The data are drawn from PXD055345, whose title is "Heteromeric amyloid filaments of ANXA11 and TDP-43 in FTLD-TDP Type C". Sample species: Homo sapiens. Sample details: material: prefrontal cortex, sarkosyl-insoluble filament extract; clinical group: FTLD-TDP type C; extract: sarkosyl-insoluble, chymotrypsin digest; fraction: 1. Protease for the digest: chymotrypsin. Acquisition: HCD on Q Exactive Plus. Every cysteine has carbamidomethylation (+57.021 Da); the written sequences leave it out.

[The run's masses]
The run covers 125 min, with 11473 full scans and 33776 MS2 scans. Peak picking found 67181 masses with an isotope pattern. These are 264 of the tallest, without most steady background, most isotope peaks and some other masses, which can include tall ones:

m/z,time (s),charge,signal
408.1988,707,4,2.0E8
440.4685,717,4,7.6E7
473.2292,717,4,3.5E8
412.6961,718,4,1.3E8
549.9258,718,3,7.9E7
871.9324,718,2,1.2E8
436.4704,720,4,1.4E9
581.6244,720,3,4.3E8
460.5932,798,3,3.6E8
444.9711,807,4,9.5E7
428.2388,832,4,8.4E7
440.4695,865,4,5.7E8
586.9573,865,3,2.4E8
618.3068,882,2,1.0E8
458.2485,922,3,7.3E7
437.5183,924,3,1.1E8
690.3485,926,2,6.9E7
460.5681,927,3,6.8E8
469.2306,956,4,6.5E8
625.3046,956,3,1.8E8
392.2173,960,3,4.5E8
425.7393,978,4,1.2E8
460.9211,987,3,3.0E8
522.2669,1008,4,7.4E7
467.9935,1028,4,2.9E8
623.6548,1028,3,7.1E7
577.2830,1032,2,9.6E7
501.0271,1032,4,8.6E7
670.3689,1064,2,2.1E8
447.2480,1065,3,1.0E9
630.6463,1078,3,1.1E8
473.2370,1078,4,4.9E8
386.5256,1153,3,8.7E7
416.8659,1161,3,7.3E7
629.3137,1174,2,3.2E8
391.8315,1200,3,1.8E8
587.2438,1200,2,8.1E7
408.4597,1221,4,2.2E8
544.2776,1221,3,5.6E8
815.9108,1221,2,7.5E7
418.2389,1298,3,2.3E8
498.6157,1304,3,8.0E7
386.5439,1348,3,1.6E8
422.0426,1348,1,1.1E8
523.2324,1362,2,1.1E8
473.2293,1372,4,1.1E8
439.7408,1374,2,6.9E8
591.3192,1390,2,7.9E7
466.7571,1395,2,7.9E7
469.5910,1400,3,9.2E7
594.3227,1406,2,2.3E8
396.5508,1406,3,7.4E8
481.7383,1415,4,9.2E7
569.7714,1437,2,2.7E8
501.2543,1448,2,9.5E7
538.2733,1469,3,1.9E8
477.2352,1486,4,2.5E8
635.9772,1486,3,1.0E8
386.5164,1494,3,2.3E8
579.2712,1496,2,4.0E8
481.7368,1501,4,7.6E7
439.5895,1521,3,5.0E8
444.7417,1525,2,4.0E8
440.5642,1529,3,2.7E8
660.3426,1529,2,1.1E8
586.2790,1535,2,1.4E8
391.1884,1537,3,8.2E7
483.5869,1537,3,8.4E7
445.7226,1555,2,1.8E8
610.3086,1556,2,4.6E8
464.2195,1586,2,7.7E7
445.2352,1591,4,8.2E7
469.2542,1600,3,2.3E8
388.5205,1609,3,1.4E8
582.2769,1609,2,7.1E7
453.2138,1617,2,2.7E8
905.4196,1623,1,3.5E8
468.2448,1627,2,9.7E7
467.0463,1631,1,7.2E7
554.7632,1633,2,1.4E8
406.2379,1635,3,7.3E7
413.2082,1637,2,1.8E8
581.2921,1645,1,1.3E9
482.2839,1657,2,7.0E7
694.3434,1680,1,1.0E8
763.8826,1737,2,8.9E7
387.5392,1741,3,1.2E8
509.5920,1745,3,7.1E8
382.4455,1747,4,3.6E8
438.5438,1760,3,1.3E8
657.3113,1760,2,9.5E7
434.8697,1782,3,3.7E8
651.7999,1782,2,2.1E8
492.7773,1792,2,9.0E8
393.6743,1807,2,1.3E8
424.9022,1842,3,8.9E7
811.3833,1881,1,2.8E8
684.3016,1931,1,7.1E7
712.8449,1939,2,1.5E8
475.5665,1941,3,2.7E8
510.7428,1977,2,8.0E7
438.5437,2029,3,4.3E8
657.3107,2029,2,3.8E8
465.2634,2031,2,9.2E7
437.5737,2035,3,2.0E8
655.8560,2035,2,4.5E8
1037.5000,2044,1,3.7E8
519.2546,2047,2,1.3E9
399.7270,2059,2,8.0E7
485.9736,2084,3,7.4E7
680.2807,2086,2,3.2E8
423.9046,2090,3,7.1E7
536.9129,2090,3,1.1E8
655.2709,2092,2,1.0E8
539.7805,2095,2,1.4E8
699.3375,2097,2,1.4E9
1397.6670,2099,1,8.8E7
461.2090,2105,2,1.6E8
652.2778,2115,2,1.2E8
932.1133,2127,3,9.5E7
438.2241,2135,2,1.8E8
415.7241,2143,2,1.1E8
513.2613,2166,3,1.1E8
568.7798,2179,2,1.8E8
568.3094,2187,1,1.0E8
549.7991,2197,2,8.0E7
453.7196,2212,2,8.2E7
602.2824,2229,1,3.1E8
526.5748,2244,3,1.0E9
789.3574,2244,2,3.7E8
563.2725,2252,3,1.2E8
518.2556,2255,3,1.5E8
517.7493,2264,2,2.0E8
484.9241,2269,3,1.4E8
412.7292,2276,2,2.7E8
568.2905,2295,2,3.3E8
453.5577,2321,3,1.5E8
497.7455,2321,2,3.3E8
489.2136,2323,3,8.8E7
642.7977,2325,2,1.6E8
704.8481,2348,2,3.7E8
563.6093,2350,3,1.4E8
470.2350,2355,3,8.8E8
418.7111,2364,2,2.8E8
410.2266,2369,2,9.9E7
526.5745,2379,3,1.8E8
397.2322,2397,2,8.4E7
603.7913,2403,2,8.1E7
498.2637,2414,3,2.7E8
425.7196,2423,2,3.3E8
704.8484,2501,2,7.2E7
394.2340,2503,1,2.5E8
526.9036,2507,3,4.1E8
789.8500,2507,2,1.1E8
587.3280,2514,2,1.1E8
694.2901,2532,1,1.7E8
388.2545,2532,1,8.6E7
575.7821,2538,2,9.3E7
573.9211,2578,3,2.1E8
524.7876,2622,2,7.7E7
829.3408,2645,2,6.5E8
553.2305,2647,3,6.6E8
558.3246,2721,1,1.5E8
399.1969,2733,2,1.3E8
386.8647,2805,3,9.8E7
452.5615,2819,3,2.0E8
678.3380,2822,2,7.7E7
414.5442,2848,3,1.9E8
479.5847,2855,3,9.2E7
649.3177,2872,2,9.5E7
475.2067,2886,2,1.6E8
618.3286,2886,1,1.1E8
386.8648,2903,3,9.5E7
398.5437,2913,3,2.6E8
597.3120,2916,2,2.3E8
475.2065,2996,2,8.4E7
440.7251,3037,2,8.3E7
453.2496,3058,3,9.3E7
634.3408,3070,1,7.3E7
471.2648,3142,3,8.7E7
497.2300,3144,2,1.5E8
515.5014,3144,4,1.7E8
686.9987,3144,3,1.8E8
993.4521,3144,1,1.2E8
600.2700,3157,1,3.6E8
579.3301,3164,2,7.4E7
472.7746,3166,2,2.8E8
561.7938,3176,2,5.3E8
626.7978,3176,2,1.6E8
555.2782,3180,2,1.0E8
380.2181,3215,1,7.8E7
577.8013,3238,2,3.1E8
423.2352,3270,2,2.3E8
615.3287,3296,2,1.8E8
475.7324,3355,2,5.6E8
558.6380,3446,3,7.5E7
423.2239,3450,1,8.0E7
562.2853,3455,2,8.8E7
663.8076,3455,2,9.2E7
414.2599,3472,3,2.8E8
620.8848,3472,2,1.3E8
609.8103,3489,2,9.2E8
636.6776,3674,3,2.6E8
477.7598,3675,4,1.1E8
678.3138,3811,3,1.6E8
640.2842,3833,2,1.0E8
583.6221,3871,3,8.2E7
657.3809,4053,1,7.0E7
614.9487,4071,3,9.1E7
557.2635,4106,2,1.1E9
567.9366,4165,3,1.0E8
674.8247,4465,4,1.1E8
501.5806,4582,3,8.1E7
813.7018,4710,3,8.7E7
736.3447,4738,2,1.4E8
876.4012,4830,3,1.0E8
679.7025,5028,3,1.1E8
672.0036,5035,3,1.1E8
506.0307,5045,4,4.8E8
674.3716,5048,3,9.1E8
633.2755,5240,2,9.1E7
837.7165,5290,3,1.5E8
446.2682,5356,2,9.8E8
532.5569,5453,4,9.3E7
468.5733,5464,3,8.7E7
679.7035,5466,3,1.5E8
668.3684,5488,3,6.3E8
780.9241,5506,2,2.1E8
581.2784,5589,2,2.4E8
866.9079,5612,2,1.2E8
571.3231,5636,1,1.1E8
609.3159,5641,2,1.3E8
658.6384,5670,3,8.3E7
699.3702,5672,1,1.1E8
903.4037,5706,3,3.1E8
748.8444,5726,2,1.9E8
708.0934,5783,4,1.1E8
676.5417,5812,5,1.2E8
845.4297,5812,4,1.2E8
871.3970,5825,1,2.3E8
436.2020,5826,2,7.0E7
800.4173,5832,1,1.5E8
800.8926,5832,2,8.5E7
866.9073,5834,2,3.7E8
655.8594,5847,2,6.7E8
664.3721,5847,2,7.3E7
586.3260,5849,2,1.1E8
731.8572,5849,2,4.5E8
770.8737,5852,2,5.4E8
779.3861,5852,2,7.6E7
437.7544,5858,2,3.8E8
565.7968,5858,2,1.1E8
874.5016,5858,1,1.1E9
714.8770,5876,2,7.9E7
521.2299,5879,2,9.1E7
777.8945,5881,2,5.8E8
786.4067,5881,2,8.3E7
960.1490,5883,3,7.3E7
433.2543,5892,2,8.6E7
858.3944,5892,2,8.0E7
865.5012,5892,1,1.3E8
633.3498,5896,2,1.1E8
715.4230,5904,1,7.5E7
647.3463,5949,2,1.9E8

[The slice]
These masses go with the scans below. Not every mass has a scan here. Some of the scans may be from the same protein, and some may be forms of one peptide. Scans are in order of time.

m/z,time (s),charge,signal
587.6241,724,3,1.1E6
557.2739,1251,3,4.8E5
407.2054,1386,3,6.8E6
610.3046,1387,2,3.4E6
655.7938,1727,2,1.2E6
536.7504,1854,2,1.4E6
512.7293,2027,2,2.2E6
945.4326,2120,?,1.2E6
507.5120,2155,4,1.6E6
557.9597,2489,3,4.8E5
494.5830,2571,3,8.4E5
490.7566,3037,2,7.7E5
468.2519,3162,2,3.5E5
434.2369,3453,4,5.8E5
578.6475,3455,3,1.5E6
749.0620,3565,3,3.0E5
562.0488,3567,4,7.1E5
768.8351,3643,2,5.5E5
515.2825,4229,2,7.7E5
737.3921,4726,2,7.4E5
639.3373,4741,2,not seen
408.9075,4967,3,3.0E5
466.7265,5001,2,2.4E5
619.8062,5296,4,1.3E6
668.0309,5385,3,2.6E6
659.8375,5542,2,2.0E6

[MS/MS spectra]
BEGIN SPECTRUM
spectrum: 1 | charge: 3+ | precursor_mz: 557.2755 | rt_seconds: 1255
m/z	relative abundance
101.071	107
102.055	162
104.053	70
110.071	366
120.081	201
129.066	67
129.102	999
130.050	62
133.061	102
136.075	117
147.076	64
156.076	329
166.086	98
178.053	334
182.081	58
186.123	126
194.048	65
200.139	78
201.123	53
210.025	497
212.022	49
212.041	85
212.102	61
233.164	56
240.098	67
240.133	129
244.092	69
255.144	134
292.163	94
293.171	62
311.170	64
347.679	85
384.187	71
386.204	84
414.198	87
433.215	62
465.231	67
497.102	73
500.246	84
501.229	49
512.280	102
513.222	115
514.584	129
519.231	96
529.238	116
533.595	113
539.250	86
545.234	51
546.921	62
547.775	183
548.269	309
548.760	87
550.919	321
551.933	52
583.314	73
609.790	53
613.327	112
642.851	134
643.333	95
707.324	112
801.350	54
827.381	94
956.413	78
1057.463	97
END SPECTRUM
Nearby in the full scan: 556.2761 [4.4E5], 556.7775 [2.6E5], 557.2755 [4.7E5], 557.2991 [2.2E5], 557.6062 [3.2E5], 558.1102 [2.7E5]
Interpreted peaks: 110.07 (Imm-H) | 156.08 (y1) | 120.08 (b3-H2O++) | 102.06 (Imm-E) | 255.14 (y2) | 240.13 (b3-NH3) | 514.58 (y13+++) | 529.24 (y9++) | 533.60 (y14+++) | 613.33 (b6) | 707.32 (y12++) | 101.07 (a2) | 512.28 (y4) | 1057.46 (y9) | 292.16 (y5++) | 827.38 (y7) | 414.20 (y7++) | 347.68 (y6-H2O++) | 500.25 (b5) | 386.20 (b4) | 583.31 (y5) | 384.19 (y3) | 129.07 (b2)
Putative peptide: AGKENITEDEAKEVH (good, 90%)
From: BRO1 domain-containing protein BROX (BROX, Q5VW32)

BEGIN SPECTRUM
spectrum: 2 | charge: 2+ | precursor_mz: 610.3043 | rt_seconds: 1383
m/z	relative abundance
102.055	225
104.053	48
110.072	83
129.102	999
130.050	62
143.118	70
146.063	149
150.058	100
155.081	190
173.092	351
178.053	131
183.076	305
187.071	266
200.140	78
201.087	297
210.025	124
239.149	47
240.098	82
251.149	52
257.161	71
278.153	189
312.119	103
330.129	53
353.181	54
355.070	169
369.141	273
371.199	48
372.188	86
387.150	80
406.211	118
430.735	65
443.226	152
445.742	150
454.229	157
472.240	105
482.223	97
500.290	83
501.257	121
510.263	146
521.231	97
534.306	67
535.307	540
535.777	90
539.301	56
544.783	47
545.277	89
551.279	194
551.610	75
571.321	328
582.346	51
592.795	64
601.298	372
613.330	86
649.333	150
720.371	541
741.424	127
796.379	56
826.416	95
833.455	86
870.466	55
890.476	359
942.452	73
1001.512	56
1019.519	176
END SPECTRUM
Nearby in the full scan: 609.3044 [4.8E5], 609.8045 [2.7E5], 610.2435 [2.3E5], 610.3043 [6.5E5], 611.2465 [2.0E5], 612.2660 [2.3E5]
Interpreted peaks: 720.37 (y7) | 601.30 (precursor-H2O++) | 890.48 (y9) | 173.09 (a2) | 183.08 (b2-H2O) | 201.09 (b2) | 369.14 (b4-H2O) | 187.07 (EG internal) | 102.06 (a1) | 278.15 (y2) | 1019.52 (y10) | 445.74 (y9++) | 649.33 (y6) | 510.26 (y10++) | 501.26 (y10-H2O++) | 406.21 (y4) | 312.12 (b3-H2O) | 150.06 (y1) | 482.22 (b5-H2O) | 535.78 (b11++) | 372.19 (AKDG internal) | 833.46 (y8) | 387.15 (b4) | 200.14 (AK internal) | 942.45 (b10) | 257.16 (GAK internal) | 796.38 (b8-H2O) | 1001.51 (y10-H2O) | 330.13 (b3) | 104.05 (Imm-M)
Putative peptide: EAEGIAKDGAKM (firm, 99%)
From: Methylcrotonoyl-CoA carboxylase beta chain, mitochondrial (MCCC2, Q9HCC0)

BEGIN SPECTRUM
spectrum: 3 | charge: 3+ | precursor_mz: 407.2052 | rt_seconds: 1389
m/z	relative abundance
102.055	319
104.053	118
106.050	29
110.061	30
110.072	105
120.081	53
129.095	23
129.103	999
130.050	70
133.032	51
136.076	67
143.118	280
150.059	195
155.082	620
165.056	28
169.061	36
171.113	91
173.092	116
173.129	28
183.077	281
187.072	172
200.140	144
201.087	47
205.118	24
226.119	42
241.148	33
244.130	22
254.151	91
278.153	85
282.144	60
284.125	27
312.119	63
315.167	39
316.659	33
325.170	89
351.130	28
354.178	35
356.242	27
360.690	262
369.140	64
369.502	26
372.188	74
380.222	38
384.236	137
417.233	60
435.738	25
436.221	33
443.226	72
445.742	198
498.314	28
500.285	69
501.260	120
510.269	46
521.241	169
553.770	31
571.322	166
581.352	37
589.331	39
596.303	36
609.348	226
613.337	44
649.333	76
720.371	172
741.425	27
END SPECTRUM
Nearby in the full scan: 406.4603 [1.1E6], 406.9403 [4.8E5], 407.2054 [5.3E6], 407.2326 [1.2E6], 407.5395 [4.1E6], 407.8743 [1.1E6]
Same neutral mass as scan 2, in a different charge state and at about the same time. Shared peaks include scan 2's b2, y1, y2, y6, y7, y9++ and y10++.
Interpreted peaks: 102.06 (a1) | 183.08 (b2-H2O) | 360.69 (y7++) | 445.74 (y9++) | 150.06 (y1) | 720.37 (y7) | 521.24 (y5) | 501.26 (y10-H2O++) | 104.05 (Imm-M) | 173.09 (a2) | 325.17 (y6++) | 278.15 (y2) | 649.33 (y6) | 372.19 (AKDG internal) | 369.14 (b4-H2O) | 312.12 (b3-H2O) | 417.23 (y8++) | 201.09 (b2) | 510.27 (y10++) | 315.17 (AKD internal) | 316.66 (y6-NH3++)
Putative peptide: EAEGIAKDGAKM (firm, 99%)
From: Methylcrotonoyl-CoA carboxylase beta chain, mitochondrial (MCCC2, Q9HCC0)

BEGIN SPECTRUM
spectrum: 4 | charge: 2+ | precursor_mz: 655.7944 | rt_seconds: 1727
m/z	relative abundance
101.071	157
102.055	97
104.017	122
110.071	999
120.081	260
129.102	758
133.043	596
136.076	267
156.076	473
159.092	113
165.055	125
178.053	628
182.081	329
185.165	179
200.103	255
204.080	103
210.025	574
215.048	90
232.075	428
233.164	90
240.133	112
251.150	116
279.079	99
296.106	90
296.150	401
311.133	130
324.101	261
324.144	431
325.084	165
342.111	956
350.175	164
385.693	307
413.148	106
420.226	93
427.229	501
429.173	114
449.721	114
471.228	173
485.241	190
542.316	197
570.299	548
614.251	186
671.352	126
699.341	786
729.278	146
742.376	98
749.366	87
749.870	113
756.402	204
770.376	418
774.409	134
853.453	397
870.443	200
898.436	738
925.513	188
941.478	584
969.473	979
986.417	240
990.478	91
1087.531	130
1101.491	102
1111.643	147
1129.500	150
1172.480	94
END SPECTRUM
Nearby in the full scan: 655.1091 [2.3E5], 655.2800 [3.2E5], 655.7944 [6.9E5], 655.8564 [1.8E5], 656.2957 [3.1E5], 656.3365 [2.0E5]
Interpreted peaks: 969.47 (b9) | 342.11 (y2) | 699.34 (b6) | 898.44 (b8) | 133.04 (Imm-C(cam)) | 941.48 (a9) | 570.30 (b5) | 770.38 (b7) | 182.08 (y1) | 385.69 (b7++) | 136.08 (Imm-Y) | 324.10 (y2-H2O) | 870.44 (a8) | 485.24 (b9++) | 471.23 (b4) | 350.18 (b6++) | 101.07 (Imm-Q) | 1129.50 (b10) | 449.72 (b8++) | 413.15 (y3) | 102.06 (Imm-E)
Putative peptide: RDQAVEAQACY (firm, 99%)
From: G-protein-signaling modulator 1 (GPSM1, Q86YR5)

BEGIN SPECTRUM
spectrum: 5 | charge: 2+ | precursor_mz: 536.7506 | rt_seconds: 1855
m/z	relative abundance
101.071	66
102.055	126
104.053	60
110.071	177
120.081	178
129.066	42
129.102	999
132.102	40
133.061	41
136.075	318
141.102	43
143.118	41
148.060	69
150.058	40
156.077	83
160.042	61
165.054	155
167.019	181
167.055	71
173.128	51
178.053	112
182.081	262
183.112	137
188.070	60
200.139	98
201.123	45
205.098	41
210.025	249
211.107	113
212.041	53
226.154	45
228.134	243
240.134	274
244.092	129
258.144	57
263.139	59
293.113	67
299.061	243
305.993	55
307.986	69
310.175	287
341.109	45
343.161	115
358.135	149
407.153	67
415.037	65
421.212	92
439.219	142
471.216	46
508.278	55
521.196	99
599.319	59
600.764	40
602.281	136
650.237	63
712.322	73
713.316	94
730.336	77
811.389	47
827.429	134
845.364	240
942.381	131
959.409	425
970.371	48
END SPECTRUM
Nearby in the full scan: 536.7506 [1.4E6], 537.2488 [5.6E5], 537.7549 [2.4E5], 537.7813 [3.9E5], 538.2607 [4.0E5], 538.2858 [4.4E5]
Interpreted peaks: 959.41 (y7) | 136.08 (Imm-Y) | 310.18 (y2) | 182.08 (y1) | 228.13 (b2) | 845.36 (y6) | 358.14 (NDQ internal) | 439.22 (y3) | 602.28 (y4) | 942.38 (y7-NH3) | 102.06 (Imm-E) | 343.16 (b3) | 211.11 (b2-NH3) | 521.20 (NDQY internal) | 200.14 (a2) | 713.32 (y5-NH3) | 730.34 (y5) | 712.32 (y5-H2O) | 407.15 (DQY internal) | 101.07 (Imm-Q) | 471.22 (b4)
Putative peptide: INDQYEKY (firm, 99%)
From: Septin-9 (SEPTIN9, Q9UHD8)

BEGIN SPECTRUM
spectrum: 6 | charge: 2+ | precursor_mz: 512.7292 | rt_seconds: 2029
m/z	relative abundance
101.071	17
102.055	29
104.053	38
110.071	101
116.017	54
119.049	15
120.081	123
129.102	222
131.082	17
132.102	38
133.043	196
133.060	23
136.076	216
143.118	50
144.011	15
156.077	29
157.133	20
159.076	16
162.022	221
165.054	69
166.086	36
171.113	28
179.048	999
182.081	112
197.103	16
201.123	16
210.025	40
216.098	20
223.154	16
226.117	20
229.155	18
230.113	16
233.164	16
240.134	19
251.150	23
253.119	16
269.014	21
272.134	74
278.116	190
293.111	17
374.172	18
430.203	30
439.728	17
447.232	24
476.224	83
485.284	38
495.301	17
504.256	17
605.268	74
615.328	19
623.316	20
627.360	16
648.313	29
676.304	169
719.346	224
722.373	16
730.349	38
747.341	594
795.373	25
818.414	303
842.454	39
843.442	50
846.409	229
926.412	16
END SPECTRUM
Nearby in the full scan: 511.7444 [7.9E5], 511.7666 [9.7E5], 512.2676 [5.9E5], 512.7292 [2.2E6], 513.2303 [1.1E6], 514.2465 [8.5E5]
Interpreted peaks: 179.05 (y1) | 747.34 (b7) | 818.41 (a8) | 846.41 (b8) | 719.35 (a7) | 133.04 (Imm-C(cam)) | 278.12 (y2) | 676.30 (b6) | 120.08 (Imm-F) | 476.22 (b4) | 605.27 (b5) | 143.12 (AV-CO internal) | 102.06 (Imm-E) | 648.31 (a6) | 171.11 (AV internal) | 374.17 (b7++) | 197.10 (b2-NH3)
Putative peptide: GRFDEAAVC (firm, 99%)
From: G-protein-signaling modulator 1 (GPSM1, Q86YR5)

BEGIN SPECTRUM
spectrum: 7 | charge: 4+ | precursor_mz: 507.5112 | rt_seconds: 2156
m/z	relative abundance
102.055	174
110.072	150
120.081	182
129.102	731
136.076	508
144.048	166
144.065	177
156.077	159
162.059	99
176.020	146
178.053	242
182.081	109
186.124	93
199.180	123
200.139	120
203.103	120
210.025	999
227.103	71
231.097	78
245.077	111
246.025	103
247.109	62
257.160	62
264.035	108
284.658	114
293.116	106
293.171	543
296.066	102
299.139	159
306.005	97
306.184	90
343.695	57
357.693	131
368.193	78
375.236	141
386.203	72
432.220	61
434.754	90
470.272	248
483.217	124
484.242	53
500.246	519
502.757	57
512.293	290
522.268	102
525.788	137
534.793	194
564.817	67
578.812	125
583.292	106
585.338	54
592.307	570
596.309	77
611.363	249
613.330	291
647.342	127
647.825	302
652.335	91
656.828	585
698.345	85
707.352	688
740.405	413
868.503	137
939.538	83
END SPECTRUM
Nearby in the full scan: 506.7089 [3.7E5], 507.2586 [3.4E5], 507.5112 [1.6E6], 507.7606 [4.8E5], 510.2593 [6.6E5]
Interpreted peaks: 707.35 (y12++) | 656.83 (y11++) | 592.31 (y10++) | 500.25 (b5) | 740.41 (y6) | 647.83 (y11-H2O++) | 613.33 (b6) | 512.29 (y4) | 611.36 (y5) | 470.27 (y8++) | 534.79 (y9++) | 120.08 (b3-H2O++) | 102.06 (Imm-E) | 110.07 (Imm-H) | 375.24 (y3) | 868.50 (y7) | 525.79 (y9-H2O++) | 357.69 (b7++) | 483.22 (b5-NH3) | 203.10 (TE-CO internal) | 200.14 (AK internal) | 245.08 (ED internal) | 186.12 (GK internal) | 652.34 (y17+++) | 434.75 (y7++) | 306.18 (y5++) | 698.35 (y12-H2O++) | 939.54 (y8) | 231.10 (TE internal) | 368.19 (b4-H2O) | 596.31 (b6-NH3) | 386.20 (b4) | 257.16 (b3) | 502.76 (precursor-H2O++++) | 585.34 (a6)
Putative peptide: AGKENITEDEAKEVHRSL at M+1 (firm, 99%)
From: BRO1 domain-containing protein BROX (BROX, Q5VW32)

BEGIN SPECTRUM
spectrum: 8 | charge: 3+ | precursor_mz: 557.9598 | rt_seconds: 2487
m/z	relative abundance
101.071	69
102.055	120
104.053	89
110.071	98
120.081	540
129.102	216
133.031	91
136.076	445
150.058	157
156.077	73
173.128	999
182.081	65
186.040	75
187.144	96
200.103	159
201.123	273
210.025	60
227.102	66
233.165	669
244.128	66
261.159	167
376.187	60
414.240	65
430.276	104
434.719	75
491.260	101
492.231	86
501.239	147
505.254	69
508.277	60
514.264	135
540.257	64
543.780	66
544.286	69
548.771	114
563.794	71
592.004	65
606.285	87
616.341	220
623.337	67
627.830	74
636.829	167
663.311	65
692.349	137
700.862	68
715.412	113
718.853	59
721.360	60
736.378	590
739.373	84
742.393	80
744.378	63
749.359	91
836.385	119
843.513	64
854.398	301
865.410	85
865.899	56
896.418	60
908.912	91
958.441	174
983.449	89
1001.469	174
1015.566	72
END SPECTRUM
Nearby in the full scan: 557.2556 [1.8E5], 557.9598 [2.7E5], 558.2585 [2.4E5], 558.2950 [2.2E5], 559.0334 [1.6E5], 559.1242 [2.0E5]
Interpreted peaks: 173.13 (a2) | 736.38 (y14++) | 201.12 (b2) | 616.34 (y6) | 636.83 (y12++) | 692.35 (y13-NH3++) | 102.06 (Imm-E) | 548.77 (b11-NH3++) | 715.41 (y7) | 430.28 (y4) | 627.83 (y12-H2O++) | 1015.57 (y10) | 563.79 (y11-NH3++) | 101.07 (Imm-Q) | 700.86 (y13++) | 843.51 (y8) | 508.28 (y10++)
Putative peptide: SIAQEQGDKVGEARAL (firm, 99%)
From: G-protein-signaling modulator 1 (GPSM1, Q86YR5)

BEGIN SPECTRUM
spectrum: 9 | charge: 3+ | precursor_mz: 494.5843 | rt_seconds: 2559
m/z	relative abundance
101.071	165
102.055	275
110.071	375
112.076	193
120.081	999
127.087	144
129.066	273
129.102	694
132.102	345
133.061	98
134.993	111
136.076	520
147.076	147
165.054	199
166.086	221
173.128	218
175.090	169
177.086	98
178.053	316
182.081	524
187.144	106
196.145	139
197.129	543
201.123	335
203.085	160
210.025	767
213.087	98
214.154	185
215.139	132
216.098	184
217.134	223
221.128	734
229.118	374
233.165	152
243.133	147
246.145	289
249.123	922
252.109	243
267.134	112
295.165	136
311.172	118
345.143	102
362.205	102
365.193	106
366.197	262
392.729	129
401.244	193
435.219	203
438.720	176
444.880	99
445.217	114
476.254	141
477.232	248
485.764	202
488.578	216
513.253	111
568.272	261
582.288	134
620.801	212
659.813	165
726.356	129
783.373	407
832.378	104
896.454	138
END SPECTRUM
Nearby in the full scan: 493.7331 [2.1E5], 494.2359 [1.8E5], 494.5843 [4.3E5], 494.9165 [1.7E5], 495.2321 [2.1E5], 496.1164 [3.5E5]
Interpreted peaks: 783.37 (y7) | 110.07 (Imm-H) | 132.10 (y1) | 102.06 (Imm-E) | 568.27 (b5-H2O) | 488.58 (precursor-H2O+++) | 620.80 (y11++) | 214.15 (a2) | 101.07 (a1) | 243.13 (y2-H2O) | 896.45 (y8) | 726.36 (y6) | 311.17 (b3-H2O) | 513.25 (y9++)
Putative peptide: QISQEIGDRHGEL (firm, 99%)
From: G-protein-signaling modulator 1 (GPSM1, Q86YR5)

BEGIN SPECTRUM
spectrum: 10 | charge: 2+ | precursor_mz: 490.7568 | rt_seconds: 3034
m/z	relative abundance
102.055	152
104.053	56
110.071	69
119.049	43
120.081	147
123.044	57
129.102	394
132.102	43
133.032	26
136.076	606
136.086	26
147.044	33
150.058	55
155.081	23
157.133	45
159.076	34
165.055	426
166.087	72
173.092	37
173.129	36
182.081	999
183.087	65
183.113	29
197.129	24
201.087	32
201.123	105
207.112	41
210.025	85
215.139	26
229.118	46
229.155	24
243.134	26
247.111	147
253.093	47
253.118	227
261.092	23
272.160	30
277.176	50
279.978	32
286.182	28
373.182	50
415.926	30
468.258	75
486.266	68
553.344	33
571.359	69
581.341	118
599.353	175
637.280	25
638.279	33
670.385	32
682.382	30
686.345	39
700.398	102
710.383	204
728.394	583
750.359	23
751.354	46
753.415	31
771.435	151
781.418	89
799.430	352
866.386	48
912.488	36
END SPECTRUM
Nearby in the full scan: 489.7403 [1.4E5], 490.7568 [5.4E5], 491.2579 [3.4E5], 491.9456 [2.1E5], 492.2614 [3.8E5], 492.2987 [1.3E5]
Interpreted peaks: 182.08 (y1) | 136.08 (Imm-Y) | 728.39 (b6) | 799.43 (b7) | 253.12 (y2) | 710.38 (b6-H2O) | 599.35 (b5) | 102.06 (a1) | 771.44 (a7) | 581.34 (b5-H2O) | 700.40 (a6) | 781.42 (b7-H2O) | 468.26 (b4-H2O) | 571.36 (a5) | 486.27 (b4) | 373.18 (b3) | 173.09 (EA-CO internal) | 201.09 (EA internal) | 243.13 (IE internal) | 215.14 (IE-CO internal)
Putative peptide: ESRLIEAY (firm, 98%)
From: BRO1 domain-containing protein BROX (BROX, Q5VW32)

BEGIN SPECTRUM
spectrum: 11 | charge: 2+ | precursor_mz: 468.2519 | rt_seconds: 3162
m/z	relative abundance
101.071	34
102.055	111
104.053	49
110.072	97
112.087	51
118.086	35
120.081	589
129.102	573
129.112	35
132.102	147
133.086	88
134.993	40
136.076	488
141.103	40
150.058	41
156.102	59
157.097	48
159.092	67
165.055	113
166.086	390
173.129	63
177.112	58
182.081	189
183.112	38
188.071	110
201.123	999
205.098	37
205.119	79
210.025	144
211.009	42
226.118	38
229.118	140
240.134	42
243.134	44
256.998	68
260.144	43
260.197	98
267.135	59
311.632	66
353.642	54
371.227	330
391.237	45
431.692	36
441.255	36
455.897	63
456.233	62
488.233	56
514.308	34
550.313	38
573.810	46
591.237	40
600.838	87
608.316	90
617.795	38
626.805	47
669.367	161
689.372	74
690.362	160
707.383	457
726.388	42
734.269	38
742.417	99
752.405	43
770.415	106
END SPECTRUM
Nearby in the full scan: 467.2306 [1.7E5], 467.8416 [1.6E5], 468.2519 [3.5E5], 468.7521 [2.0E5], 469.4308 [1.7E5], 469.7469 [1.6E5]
Interpreted peaks: 201.12 (a2) | 120.08 (Imm-F) | 707.38 (y6) | 166.09 (y1) | 669.37 (b6) | 690.36 (y6-NH3) | 229.12 (b2) | 770.42 (b7) | 742.42 (a7) | 608.32 (y5) | 689.37 (y6-H2O) | 267.14 (y2) | 112.09 (Imm-R-NH3) | 752.41 (b7-H2O) | 441.26 (VRAN internal) | 129.11 (Imm-R)
Putative peptide: DIVRANTF (fair, 75%)
From: Malate dehydrogenase, mitochondrial (MDH2, P40926), if the peptide is right

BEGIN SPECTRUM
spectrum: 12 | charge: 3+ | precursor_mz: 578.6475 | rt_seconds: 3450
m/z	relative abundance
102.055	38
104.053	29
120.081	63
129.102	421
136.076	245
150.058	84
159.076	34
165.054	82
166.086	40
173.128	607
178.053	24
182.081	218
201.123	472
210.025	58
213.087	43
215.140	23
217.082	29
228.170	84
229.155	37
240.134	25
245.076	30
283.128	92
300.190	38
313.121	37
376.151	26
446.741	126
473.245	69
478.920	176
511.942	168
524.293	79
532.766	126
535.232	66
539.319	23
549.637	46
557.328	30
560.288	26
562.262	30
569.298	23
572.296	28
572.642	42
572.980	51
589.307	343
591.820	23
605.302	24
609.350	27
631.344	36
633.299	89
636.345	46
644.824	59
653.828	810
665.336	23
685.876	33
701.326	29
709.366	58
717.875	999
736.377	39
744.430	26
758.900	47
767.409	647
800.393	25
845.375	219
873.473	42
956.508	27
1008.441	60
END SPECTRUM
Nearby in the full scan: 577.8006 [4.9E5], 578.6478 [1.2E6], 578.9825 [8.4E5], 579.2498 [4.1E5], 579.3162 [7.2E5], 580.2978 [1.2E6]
Interpreted peaks: 717.88 (y13++) | 653.83 (y12++) | 767.41 (y14++) | 173.13 (a2) | 201.12 (b2) | 589.31 (y11++) | 136.08 (Imm-Y) | 182.08 (y1) | 478.92 (y13+++) | 511.94 (y14+++) | 446.74 (y8++) | 532.77 (y10++) | 228.17 (VK internal) | 644.82 (y12-H2O++) | 709.37 (y13-NH3++) | 572.98 (precursor-H2O+++ 13C) | 758.90 (y14-NH3++) | 549.64 (y15+++) | 572.64 (precursor-H2O+++) | 736.38 (y7) | 300.19 (b3) | 102.06 (Imm-E) | 557.33 (b5) | 665.34 (y6) | 539.32 (b5-H2O)
Putative peptide: SLVKELGDRAAQGRAY (firm, 99%)
From: G-protein-signaling modulator 1 (GPSM1, Q86YR5)

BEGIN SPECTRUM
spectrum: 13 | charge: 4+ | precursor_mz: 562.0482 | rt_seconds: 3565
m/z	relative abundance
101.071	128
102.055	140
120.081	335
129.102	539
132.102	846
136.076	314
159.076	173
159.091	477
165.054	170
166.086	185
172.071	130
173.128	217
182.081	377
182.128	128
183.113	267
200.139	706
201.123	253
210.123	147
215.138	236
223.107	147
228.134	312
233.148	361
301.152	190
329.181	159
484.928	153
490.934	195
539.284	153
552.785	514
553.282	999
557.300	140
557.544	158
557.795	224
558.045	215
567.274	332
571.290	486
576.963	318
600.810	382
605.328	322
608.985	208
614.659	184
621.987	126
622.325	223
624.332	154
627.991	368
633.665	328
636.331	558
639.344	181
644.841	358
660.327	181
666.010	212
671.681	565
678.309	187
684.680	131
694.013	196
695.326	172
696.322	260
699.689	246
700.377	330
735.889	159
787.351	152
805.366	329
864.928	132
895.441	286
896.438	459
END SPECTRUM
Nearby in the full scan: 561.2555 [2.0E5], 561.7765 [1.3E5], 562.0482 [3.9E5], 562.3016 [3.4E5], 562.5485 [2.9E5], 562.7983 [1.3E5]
Interpreted peaks: 132.10 (y1) | 671.68 (b20+++) | 636.33 (b12++) | 600.81 (b11++) | 233.15 (y2) | 700.38 (b13++) | 633.67 (b19+++) | 576.96 (b17+++) | 215.14 (y2-H2O) | 557.80 (precursor-NH3++++) | 558.05 (precursor-NH3++++ 13C) | 490.93 (b14+++) | 614.66 (b18+++) | 329.18 (y3-H2O) | 735.89 (b14++) | 557.54 (precursor-H2O++++) | 102.06 (Imm-E)
Putative peptide: LARTIGDRMGEAKASGNLGNTL (good, 90%)
From: G-protein-signaling modulator 1 (GPSM1, Q86YR5)

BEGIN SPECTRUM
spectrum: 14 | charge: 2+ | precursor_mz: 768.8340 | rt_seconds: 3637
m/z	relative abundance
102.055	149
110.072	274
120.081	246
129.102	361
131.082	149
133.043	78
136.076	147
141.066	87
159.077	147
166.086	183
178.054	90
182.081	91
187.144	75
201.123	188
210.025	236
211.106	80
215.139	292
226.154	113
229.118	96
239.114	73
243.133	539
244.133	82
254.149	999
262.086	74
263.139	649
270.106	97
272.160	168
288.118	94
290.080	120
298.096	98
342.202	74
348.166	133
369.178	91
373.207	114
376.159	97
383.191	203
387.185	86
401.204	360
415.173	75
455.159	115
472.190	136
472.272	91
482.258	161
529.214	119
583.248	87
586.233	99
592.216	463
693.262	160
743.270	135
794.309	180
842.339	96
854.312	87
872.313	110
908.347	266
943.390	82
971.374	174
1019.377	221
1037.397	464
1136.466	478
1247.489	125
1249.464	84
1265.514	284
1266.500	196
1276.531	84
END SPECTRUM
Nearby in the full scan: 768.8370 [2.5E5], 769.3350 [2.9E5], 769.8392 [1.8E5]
Interpreted peaks: 254.15 (b3-H2O) | 243.13 (IE internal) | 1136.47 (y9) | 1037.40 (y8) | 592.22 (y4) | 401.20 (b4) | 215.14 (TI internal) | 1265.51 (y10) | 110.07 (Imm-H) | 908.35 (y7) | 120.08 (Imm-F) | 1019.38 (y8-H2O) | 383.19 (b4-H2O) | 201.12 (EV-CO internal) | 166.09 (y1) | 794.31 (y6) | 272.16 (b3) | 482.26 (b5-H2O) | 693.26 (y5) | 102.06 (Imm-E) | 131.08 (a2) | 159.08 (b2) | 1247.49 (y10-H2O) | 290.08 (CE internal) | 455.16 (y3) | 373.21 (a4) | 298.10 (HC internal) | 229.12 (EV internal) | 141.07 (b2-H2O) | 211.11 (EV-H2O internal) | 133.04 (Imm-C(cam)) | 187.14 (TI-CO internal) | 342.20 (IEV internal) | 262.09 (CE-CO internal) | 239.11 (TH internal)
Putative peptide: GTIEVENTTHCEF (firm, 99%)
From: Septin-9 (SEPTIN9, Q9UHD8)

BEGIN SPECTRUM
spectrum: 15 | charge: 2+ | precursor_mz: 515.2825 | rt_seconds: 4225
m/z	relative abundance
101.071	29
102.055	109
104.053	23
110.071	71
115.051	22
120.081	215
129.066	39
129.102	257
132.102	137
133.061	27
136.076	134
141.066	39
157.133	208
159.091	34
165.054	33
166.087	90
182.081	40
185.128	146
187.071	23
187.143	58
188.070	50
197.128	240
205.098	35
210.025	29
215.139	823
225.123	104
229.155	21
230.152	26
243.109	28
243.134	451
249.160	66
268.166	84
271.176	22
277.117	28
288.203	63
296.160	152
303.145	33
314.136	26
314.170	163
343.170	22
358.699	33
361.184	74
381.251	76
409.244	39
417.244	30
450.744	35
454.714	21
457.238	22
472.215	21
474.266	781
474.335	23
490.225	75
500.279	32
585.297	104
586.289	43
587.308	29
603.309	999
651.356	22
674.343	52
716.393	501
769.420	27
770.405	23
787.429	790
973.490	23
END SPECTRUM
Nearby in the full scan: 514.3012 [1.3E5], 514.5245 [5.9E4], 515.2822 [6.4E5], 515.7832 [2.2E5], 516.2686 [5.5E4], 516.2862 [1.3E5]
Interpreted peaks: 603.31 (y5) | 215.14 (a2) | 787.43 (y7) | 474.27 (y4) | 716.39 (y6) | 243.13 (b2) | 157.13 (LA-CO internal) | 314.17 (b3) | 296.16 (b3-H2O) | 185.13 (LA internal) | 132.10 (y1) | 102.06 (a1) | 225.12 (b2-H2O) | 585.30 (y5-H2O) | 288.20 (y2) | 409.24 (b4-H2O) | 358.70 (y6++) | 417.24 (y3) | 769.42 (y7-H2O) | 187.07 (EG internal) | 770.41 (y7-NH3) | 271.18 (y2-NH3) | 343.17 (GER internal) | 457.24 (y4-NH3) | 472.22 (EGER internal)
Putative peptide: ELALEGERL (firm, 99%)
From: G-protein-signaling modulator 1 (GPSM1, Q86YR5) (or a close relative)

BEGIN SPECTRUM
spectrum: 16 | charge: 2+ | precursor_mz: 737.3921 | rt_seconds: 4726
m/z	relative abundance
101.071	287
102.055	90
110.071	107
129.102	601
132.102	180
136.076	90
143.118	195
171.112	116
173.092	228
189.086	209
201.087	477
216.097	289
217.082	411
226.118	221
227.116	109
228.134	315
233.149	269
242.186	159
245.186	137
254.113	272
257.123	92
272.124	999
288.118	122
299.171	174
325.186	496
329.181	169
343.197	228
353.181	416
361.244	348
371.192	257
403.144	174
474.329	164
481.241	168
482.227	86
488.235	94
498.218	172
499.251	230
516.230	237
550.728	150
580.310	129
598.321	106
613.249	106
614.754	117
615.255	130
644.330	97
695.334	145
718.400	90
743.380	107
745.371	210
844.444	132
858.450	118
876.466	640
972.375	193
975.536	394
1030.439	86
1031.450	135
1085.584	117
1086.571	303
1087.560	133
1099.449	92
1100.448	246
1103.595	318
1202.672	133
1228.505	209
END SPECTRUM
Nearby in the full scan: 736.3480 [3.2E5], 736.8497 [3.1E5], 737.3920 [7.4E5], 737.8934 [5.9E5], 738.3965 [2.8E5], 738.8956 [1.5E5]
Interpreted peaks: 272.12 (b3) | 876.47 (y8) | 201.09 (b2) | 353.18 (b4-H2O) | 975.54 (y9) | 361.24 (y3) | 1103.60 (y10) | 228.13 (VQ internal) | 1086.57 (y10-NH3) | 101.07 (Imm-Q) | 254.11 (b3-H2O) | 233.15 (y2) | 371.19 (b4) | 499.25 (b5) | 173.09 (a2) | 343.20 (a4) | 143.12 (AV-CO internal) | 132.10 (y1) | 299.17 (AVQ internal) | 403.14 (GTED internal) | 481.24 (b5-H2O) | 474.33 (y4) | 242.19 (LK internal) | 1202.67 (y11) | 580.31 (b6-H2O) | 288.12 (GTE internal) | 858.45 (y8-H2O) | 1085.58 (y10-H2O) | 171.11 (AV internal) | 598.32 (b6) | 102.06 (a1) | 718.40 (y6) | 482.23 (b5-NH3)
Putative peptide: EAAVQVGTEDLKTL (firm, 99%)
From: G-protein-signaling modulator 1 (GPSM1, Q86YR5) (or a close relative)

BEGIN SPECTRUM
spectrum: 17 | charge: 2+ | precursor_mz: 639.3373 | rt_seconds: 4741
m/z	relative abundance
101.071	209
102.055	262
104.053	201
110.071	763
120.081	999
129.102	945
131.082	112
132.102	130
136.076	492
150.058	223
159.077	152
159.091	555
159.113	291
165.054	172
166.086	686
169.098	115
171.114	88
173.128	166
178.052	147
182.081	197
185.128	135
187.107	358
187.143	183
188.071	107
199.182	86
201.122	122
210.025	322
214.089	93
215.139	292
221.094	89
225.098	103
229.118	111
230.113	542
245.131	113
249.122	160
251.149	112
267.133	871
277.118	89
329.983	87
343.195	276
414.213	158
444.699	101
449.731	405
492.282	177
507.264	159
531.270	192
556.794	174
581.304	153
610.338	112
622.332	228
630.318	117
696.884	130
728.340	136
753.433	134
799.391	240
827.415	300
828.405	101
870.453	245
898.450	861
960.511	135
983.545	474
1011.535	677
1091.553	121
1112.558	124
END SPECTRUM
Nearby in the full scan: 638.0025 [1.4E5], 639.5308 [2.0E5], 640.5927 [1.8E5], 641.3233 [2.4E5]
Interpreted peaks: 120.08 (Imm-F) | 267.13 (y2) | 898.45 (b9) | 166.09 (y1) | 1011.54 (b10) | 983.55 (a10) | 449.73 (b9++) | 187.11 (b2) | 827.42 (b8) | 159.11 (a2) | 870.45 (a9) | 101.07 (Imm-Q) | 104.05 (Imm-M) | 531.27 (b5) | 556.79 (b11++) | 249.12 (y2-H2O) | 414.21 (b8++) | 960.51 (y9) | 1091.55 (y10) | 169.10 (b2-H2O)
Putative peptide: VSMGRPAQALTF (firm, 99%)
From: G-protein-signaling modulator 1 (GPSM1, Q86YR5)

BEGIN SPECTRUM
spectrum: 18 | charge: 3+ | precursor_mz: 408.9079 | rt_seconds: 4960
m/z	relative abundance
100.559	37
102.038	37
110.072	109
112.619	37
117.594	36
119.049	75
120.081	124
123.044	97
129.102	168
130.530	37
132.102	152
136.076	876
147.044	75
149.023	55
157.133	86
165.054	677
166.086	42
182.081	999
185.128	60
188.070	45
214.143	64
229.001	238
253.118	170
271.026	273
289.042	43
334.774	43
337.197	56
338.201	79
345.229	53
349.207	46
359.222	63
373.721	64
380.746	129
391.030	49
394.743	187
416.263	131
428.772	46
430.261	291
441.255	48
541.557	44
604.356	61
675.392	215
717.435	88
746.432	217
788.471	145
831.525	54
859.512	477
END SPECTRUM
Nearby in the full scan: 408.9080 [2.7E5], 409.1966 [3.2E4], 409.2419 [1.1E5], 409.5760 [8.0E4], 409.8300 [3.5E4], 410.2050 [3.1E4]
Interpreted peaks: 182.08 (y1) | 136.08 (Imm-Y) | 859.51 (b9) | 430.26 (b9++) | 394.74 (b8++) | 253.12 (y2) | 788.47 (b8) | 110.07 (Imm-H) | 717.44 (b7) | 157.13 (IA-CO internal) | 359.22 (b7++) | 604.36 (b6) | 185.13 (IA internal) | 337.20 (b3)
Putative peptide: KHAPGLIAALAY (firm, 99%)
From: BRO1 domain-containing protein BROX (BROX, Q5VW32)

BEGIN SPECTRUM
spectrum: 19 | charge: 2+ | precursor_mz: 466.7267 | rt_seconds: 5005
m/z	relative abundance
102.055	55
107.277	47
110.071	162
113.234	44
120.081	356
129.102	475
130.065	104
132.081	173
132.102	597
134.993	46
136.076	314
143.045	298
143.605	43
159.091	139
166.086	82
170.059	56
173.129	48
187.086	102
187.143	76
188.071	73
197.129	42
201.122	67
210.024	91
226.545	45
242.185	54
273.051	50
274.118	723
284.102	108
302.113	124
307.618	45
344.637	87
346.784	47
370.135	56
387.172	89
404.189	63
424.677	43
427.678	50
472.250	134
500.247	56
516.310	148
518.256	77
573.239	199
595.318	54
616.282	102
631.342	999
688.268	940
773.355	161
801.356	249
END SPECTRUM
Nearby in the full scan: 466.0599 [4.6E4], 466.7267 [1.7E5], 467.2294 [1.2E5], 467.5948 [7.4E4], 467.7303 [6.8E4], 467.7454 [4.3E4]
Interpreted peaks: 631.34 (y5) | 688.27 (b5) | 274.12 (a2) | 132.10 (y1) | 801.36 (b6) | 573.24 (b4) | 773.36 (a6) | 516.31 (y4) | 159.09 (Imm-W) | 302.11 (b2) | 284.10 (b2-H2O) | 344.64 (b5++) | 500.25 (DRDL internal)
Putative peptide: DWDRDLL (firm, 99%)
From: Alpha-actinin-4 (ACTN4, O43707) (or a close relative)

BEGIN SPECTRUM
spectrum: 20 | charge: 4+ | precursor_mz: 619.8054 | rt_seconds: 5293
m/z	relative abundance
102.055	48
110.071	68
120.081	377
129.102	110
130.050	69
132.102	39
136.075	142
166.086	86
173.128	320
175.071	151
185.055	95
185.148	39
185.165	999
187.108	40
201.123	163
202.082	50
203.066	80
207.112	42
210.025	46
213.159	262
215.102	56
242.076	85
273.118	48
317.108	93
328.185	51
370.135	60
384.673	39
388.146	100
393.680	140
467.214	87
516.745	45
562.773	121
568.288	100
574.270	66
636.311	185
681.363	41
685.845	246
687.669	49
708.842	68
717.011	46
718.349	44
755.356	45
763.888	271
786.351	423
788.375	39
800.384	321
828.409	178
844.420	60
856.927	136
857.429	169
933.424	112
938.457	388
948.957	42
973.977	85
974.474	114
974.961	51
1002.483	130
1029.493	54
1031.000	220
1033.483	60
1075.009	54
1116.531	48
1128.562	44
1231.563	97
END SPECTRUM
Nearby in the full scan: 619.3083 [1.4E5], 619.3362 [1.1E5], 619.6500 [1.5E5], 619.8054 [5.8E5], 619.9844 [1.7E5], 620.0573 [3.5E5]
Interpreted peaks: 185.17 (a2) | 786.35 (y6) | 938.46 (y15++) | 120.08 (Imm-F) | 800.38 (y13++) | 213.16 (b2) | 1031.00 (y18++) | 857.43 (y14++ 13C) | 175.07 (DS-CO internal) | 136.08 (Imm-Y) | 393.68 (y6++) | 856.93 (y14++) | 1002.48 (y17++) | 974.47 (y16++ 13C) | 933.42 (y7) | 185.06 (DS-H2O internal) | 317.11 (DSGG internal) | 467.21 (y7++) | 166.09 (y1) | 973.98 (y16++) | 203.07 (DS internal) | 110.07 (Imm-H) | 574.27 (y4) | 215.10 (VD internal) | 328.19 (b3) | 202.08 (SGG internal) | 687.67 (y18+++) | 273.12 (SGGA internal) | 516.75 (y8++) | 187.11 (VD-CO internal) | 384.67 (y6-H2O++)
Putative peptide: LVDSGGAYLPRQADVFPDRDHF at M+1 (firm, 99%)
From: Methylcrotonoyl-CoA carboxylase beta chain, mitochondrial (MCCC2, Q9HCC0)

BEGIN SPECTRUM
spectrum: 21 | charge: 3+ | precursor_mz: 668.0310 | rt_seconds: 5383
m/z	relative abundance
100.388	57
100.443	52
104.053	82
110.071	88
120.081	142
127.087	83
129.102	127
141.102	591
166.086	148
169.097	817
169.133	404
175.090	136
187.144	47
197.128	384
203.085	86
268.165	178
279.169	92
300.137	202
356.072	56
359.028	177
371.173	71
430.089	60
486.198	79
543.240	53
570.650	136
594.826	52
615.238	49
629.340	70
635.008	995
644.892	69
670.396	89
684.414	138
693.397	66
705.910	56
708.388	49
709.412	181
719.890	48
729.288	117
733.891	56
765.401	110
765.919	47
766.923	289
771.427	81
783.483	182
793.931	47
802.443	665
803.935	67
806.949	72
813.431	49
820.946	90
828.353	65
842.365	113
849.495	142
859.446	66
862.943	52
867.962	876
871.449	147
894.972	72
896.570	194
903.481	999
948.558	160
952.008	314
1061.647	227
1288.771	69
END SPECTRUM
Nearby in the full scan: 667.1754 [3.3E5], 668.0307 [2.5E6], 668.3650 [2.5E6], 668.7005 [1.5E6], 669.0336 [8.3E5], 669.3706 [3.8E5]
Interpreted peaks: 903.48 (y16++) | 635.01 (y17+++) | 867.96 (y15++) | 169.10 (PA internal) | 802.44 (y14++) | 141.10 (PA-CO internal) | 169.13 (a2) | 197.13 (b2) | 952.01 (y17++) | 766.92 (y13++) | 1061.65 (y9) | 300.14 (PAM internal) | 709.41 (y12++) | 268.17 (b3) | 948.56 (y8) | 166.09 (y1) | 849.50 (y7) | 120.08 (Imm-F) | 175.09 (AM-CO internal) | 279.17 (y2) | 203.09 (AM internal) | 104.05 (Imm-M) | 486.20 (PAMAD internal) | 894.97 (y16-NH3++) | 371.17 (PAMA internal) | 1288.77 (y11) | 644.89 (y11++) | 693.40 (y6) | 859.45 (y15-NH3++) | 828.35 (b8) | 793.93 (y14-NH3++)
Putative peptide: VPAMADENIIVRKQGTIF (firm, 99%)
From: Methylcrotonoyl-CoA carboxylase beta chain, mitochondrial (MCCC2, Q9HCC0)

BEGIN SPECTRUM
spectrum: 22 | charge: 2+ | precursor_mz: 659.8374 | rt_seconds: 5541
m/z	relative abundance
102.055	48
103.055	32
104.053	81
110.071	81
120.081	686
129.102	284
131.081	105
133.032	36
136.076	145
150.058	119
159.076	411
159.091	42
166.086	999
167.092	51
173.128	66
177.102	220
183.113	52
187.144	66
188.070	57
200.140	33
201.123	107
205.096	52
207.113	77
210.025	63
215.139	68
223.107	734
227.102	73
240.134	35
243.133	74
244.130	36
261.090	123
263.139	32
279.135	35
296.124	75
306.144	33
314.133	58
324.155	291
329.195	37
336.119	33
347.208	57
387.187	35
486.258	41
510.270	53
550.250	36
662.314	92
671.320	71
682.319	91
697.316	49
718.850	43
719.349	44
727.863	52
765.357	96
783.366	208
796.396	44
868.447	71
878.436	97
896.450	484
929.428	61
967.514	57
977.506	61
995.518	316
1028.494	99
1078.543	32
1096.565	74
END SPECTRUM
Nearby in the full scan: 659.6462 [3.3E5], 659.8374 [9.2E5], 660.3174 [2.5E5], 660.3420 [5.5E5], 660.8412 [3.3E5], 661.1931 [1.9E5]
Interpreted peaks: 166.09 (y1) | 223.11 (y2) | 120.08 (Imm-F) | 896.45 (b8) | 159.08 (TG internal) | 995.52 (b9) | 324.16 (y3) | 783.37 (b7) | 136.08 (Imm-Y) | 201.12 (VT internal) | 131.08 (TG-CO internal) | 878.44 (b8-H2O) | 765.36 (b7-H2O) | 682.32 (b6) | 1096.57 (b10) | 215.14 (TL internal) | 187.14 (TL-CO internal) | 173.13 (VT-CO internal) | 977.51 (b9-H2O) | 347.21 (b3) | 510.27 (b4) | 205.10 (y2-H2O) | 183.11 (b2-NH3) | 329.20 (b3-H2O) | 387.19 (GDTL internal) | 200.14 (b2) | 336.12 (YGD internal) | 306.14 (y3-H2O)
Putative peptide: KAFYGDTLVTGF (firm, 99%)
From: Methylcrotonoyl-CoA carboxylase beta chain, mitochondrial (MCCC2, Q9HCC0)

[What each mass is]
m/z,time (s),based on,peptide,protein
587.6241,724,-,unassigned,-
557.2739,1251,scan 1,AGKENITEDEAKEVH,BROX
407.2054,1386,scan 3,EAEGIAKDGAKM,MCCC2
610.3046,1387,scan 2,EAEGIAKDGAKM,MCCC2
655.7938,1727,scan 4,RDQAVEAQACY,GPSM1
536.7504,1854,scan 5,INDQYEKY,SEPTIN9
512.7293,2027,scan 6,GRFDEAAVC,GPSM1
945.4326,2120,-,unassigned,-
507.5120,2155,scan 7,AGKENITEDEAKEVHRSL at M+1,BROX
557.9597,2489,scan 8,SIAQEQGDKVGEARAL,GPSM1
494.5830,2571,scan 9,QISQEIGDRHGEL,GPSM1
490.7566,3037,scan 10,ESRLIEAY,BROX
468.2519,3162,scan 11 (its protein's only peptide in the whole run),DIVRANTF (uncertain),"MDH2, if the peptide is right (rests on one peptide)"
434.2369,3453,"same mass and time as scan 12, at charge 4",SLVKELGDRAAQGRAY,GPSM1
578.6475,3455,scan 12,SLVKELGDRAAQGRAY,GPSM1
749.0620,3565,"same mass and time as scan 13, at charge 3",LARTIGDRMGEAKASGNLGNTL,GPSM1
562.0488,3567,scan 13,LARTIGDRMGEAKASGNLGNTL,GPSM1
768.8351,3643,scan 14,GTIEVENTTHCEF,SEPTIN9
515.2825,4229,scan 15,ELALEGERL,GPSM1 (or a close relative)
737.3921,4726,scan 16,EAAVQVGTEDLKTL,GPSM1 (or a close relative)
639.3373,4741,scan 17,VSMGRPAQALTF,GPSM1
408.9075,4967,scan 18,KHAPGLIAALAY,BROX
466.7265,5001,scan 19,DWDRDLL,ACTN4 (or a close relative)
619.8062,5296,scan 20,LVDSGGAYLPRQADVFPDRDHF at M+1,MCCC2
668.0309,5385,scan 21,VPAMADENIIVRKQGTIF,MCCC2
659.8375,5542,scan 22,KAFYGDTLVTGF,MCCC2

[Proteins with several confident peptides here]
- Scans 1, 7, 10 and 18: 4 peptides of BRO1 domain-containing protein BROX (BROX, Q5VW32). These scans cover residues 130-147, 176-183 and 203-214 of its 411 residues.
- Scans 2, 3, 20, 21 and 22: 4 peptides of Methylcrotonoyl-CoA carboxylase beta chain, mitochondrial (MCCC2, Q9HCC0). These scans cover residues 170-191, 223-240, 348-359 and 414-425 of its 563 residues.
- Scans 4, 6, 8, 9, 12, 13, 15, 16 and 17: 9 peptides of G-protein-signaling modulator 1 (GPSM1, Q86YR5). These scans cover residues 30-38, 52-65, 95-116, 120-128, 134-149, 197-212, 283-293, 340-351 and 357-369 of its 675 residues. 2 of the peptides could also come from a close relative.
- Scans 5 and 14: 2 peptides of Septin-9 (SEPTIN9, Q9UHD8). These scans cover residues 383-390 and 521-533 of its 586 residues.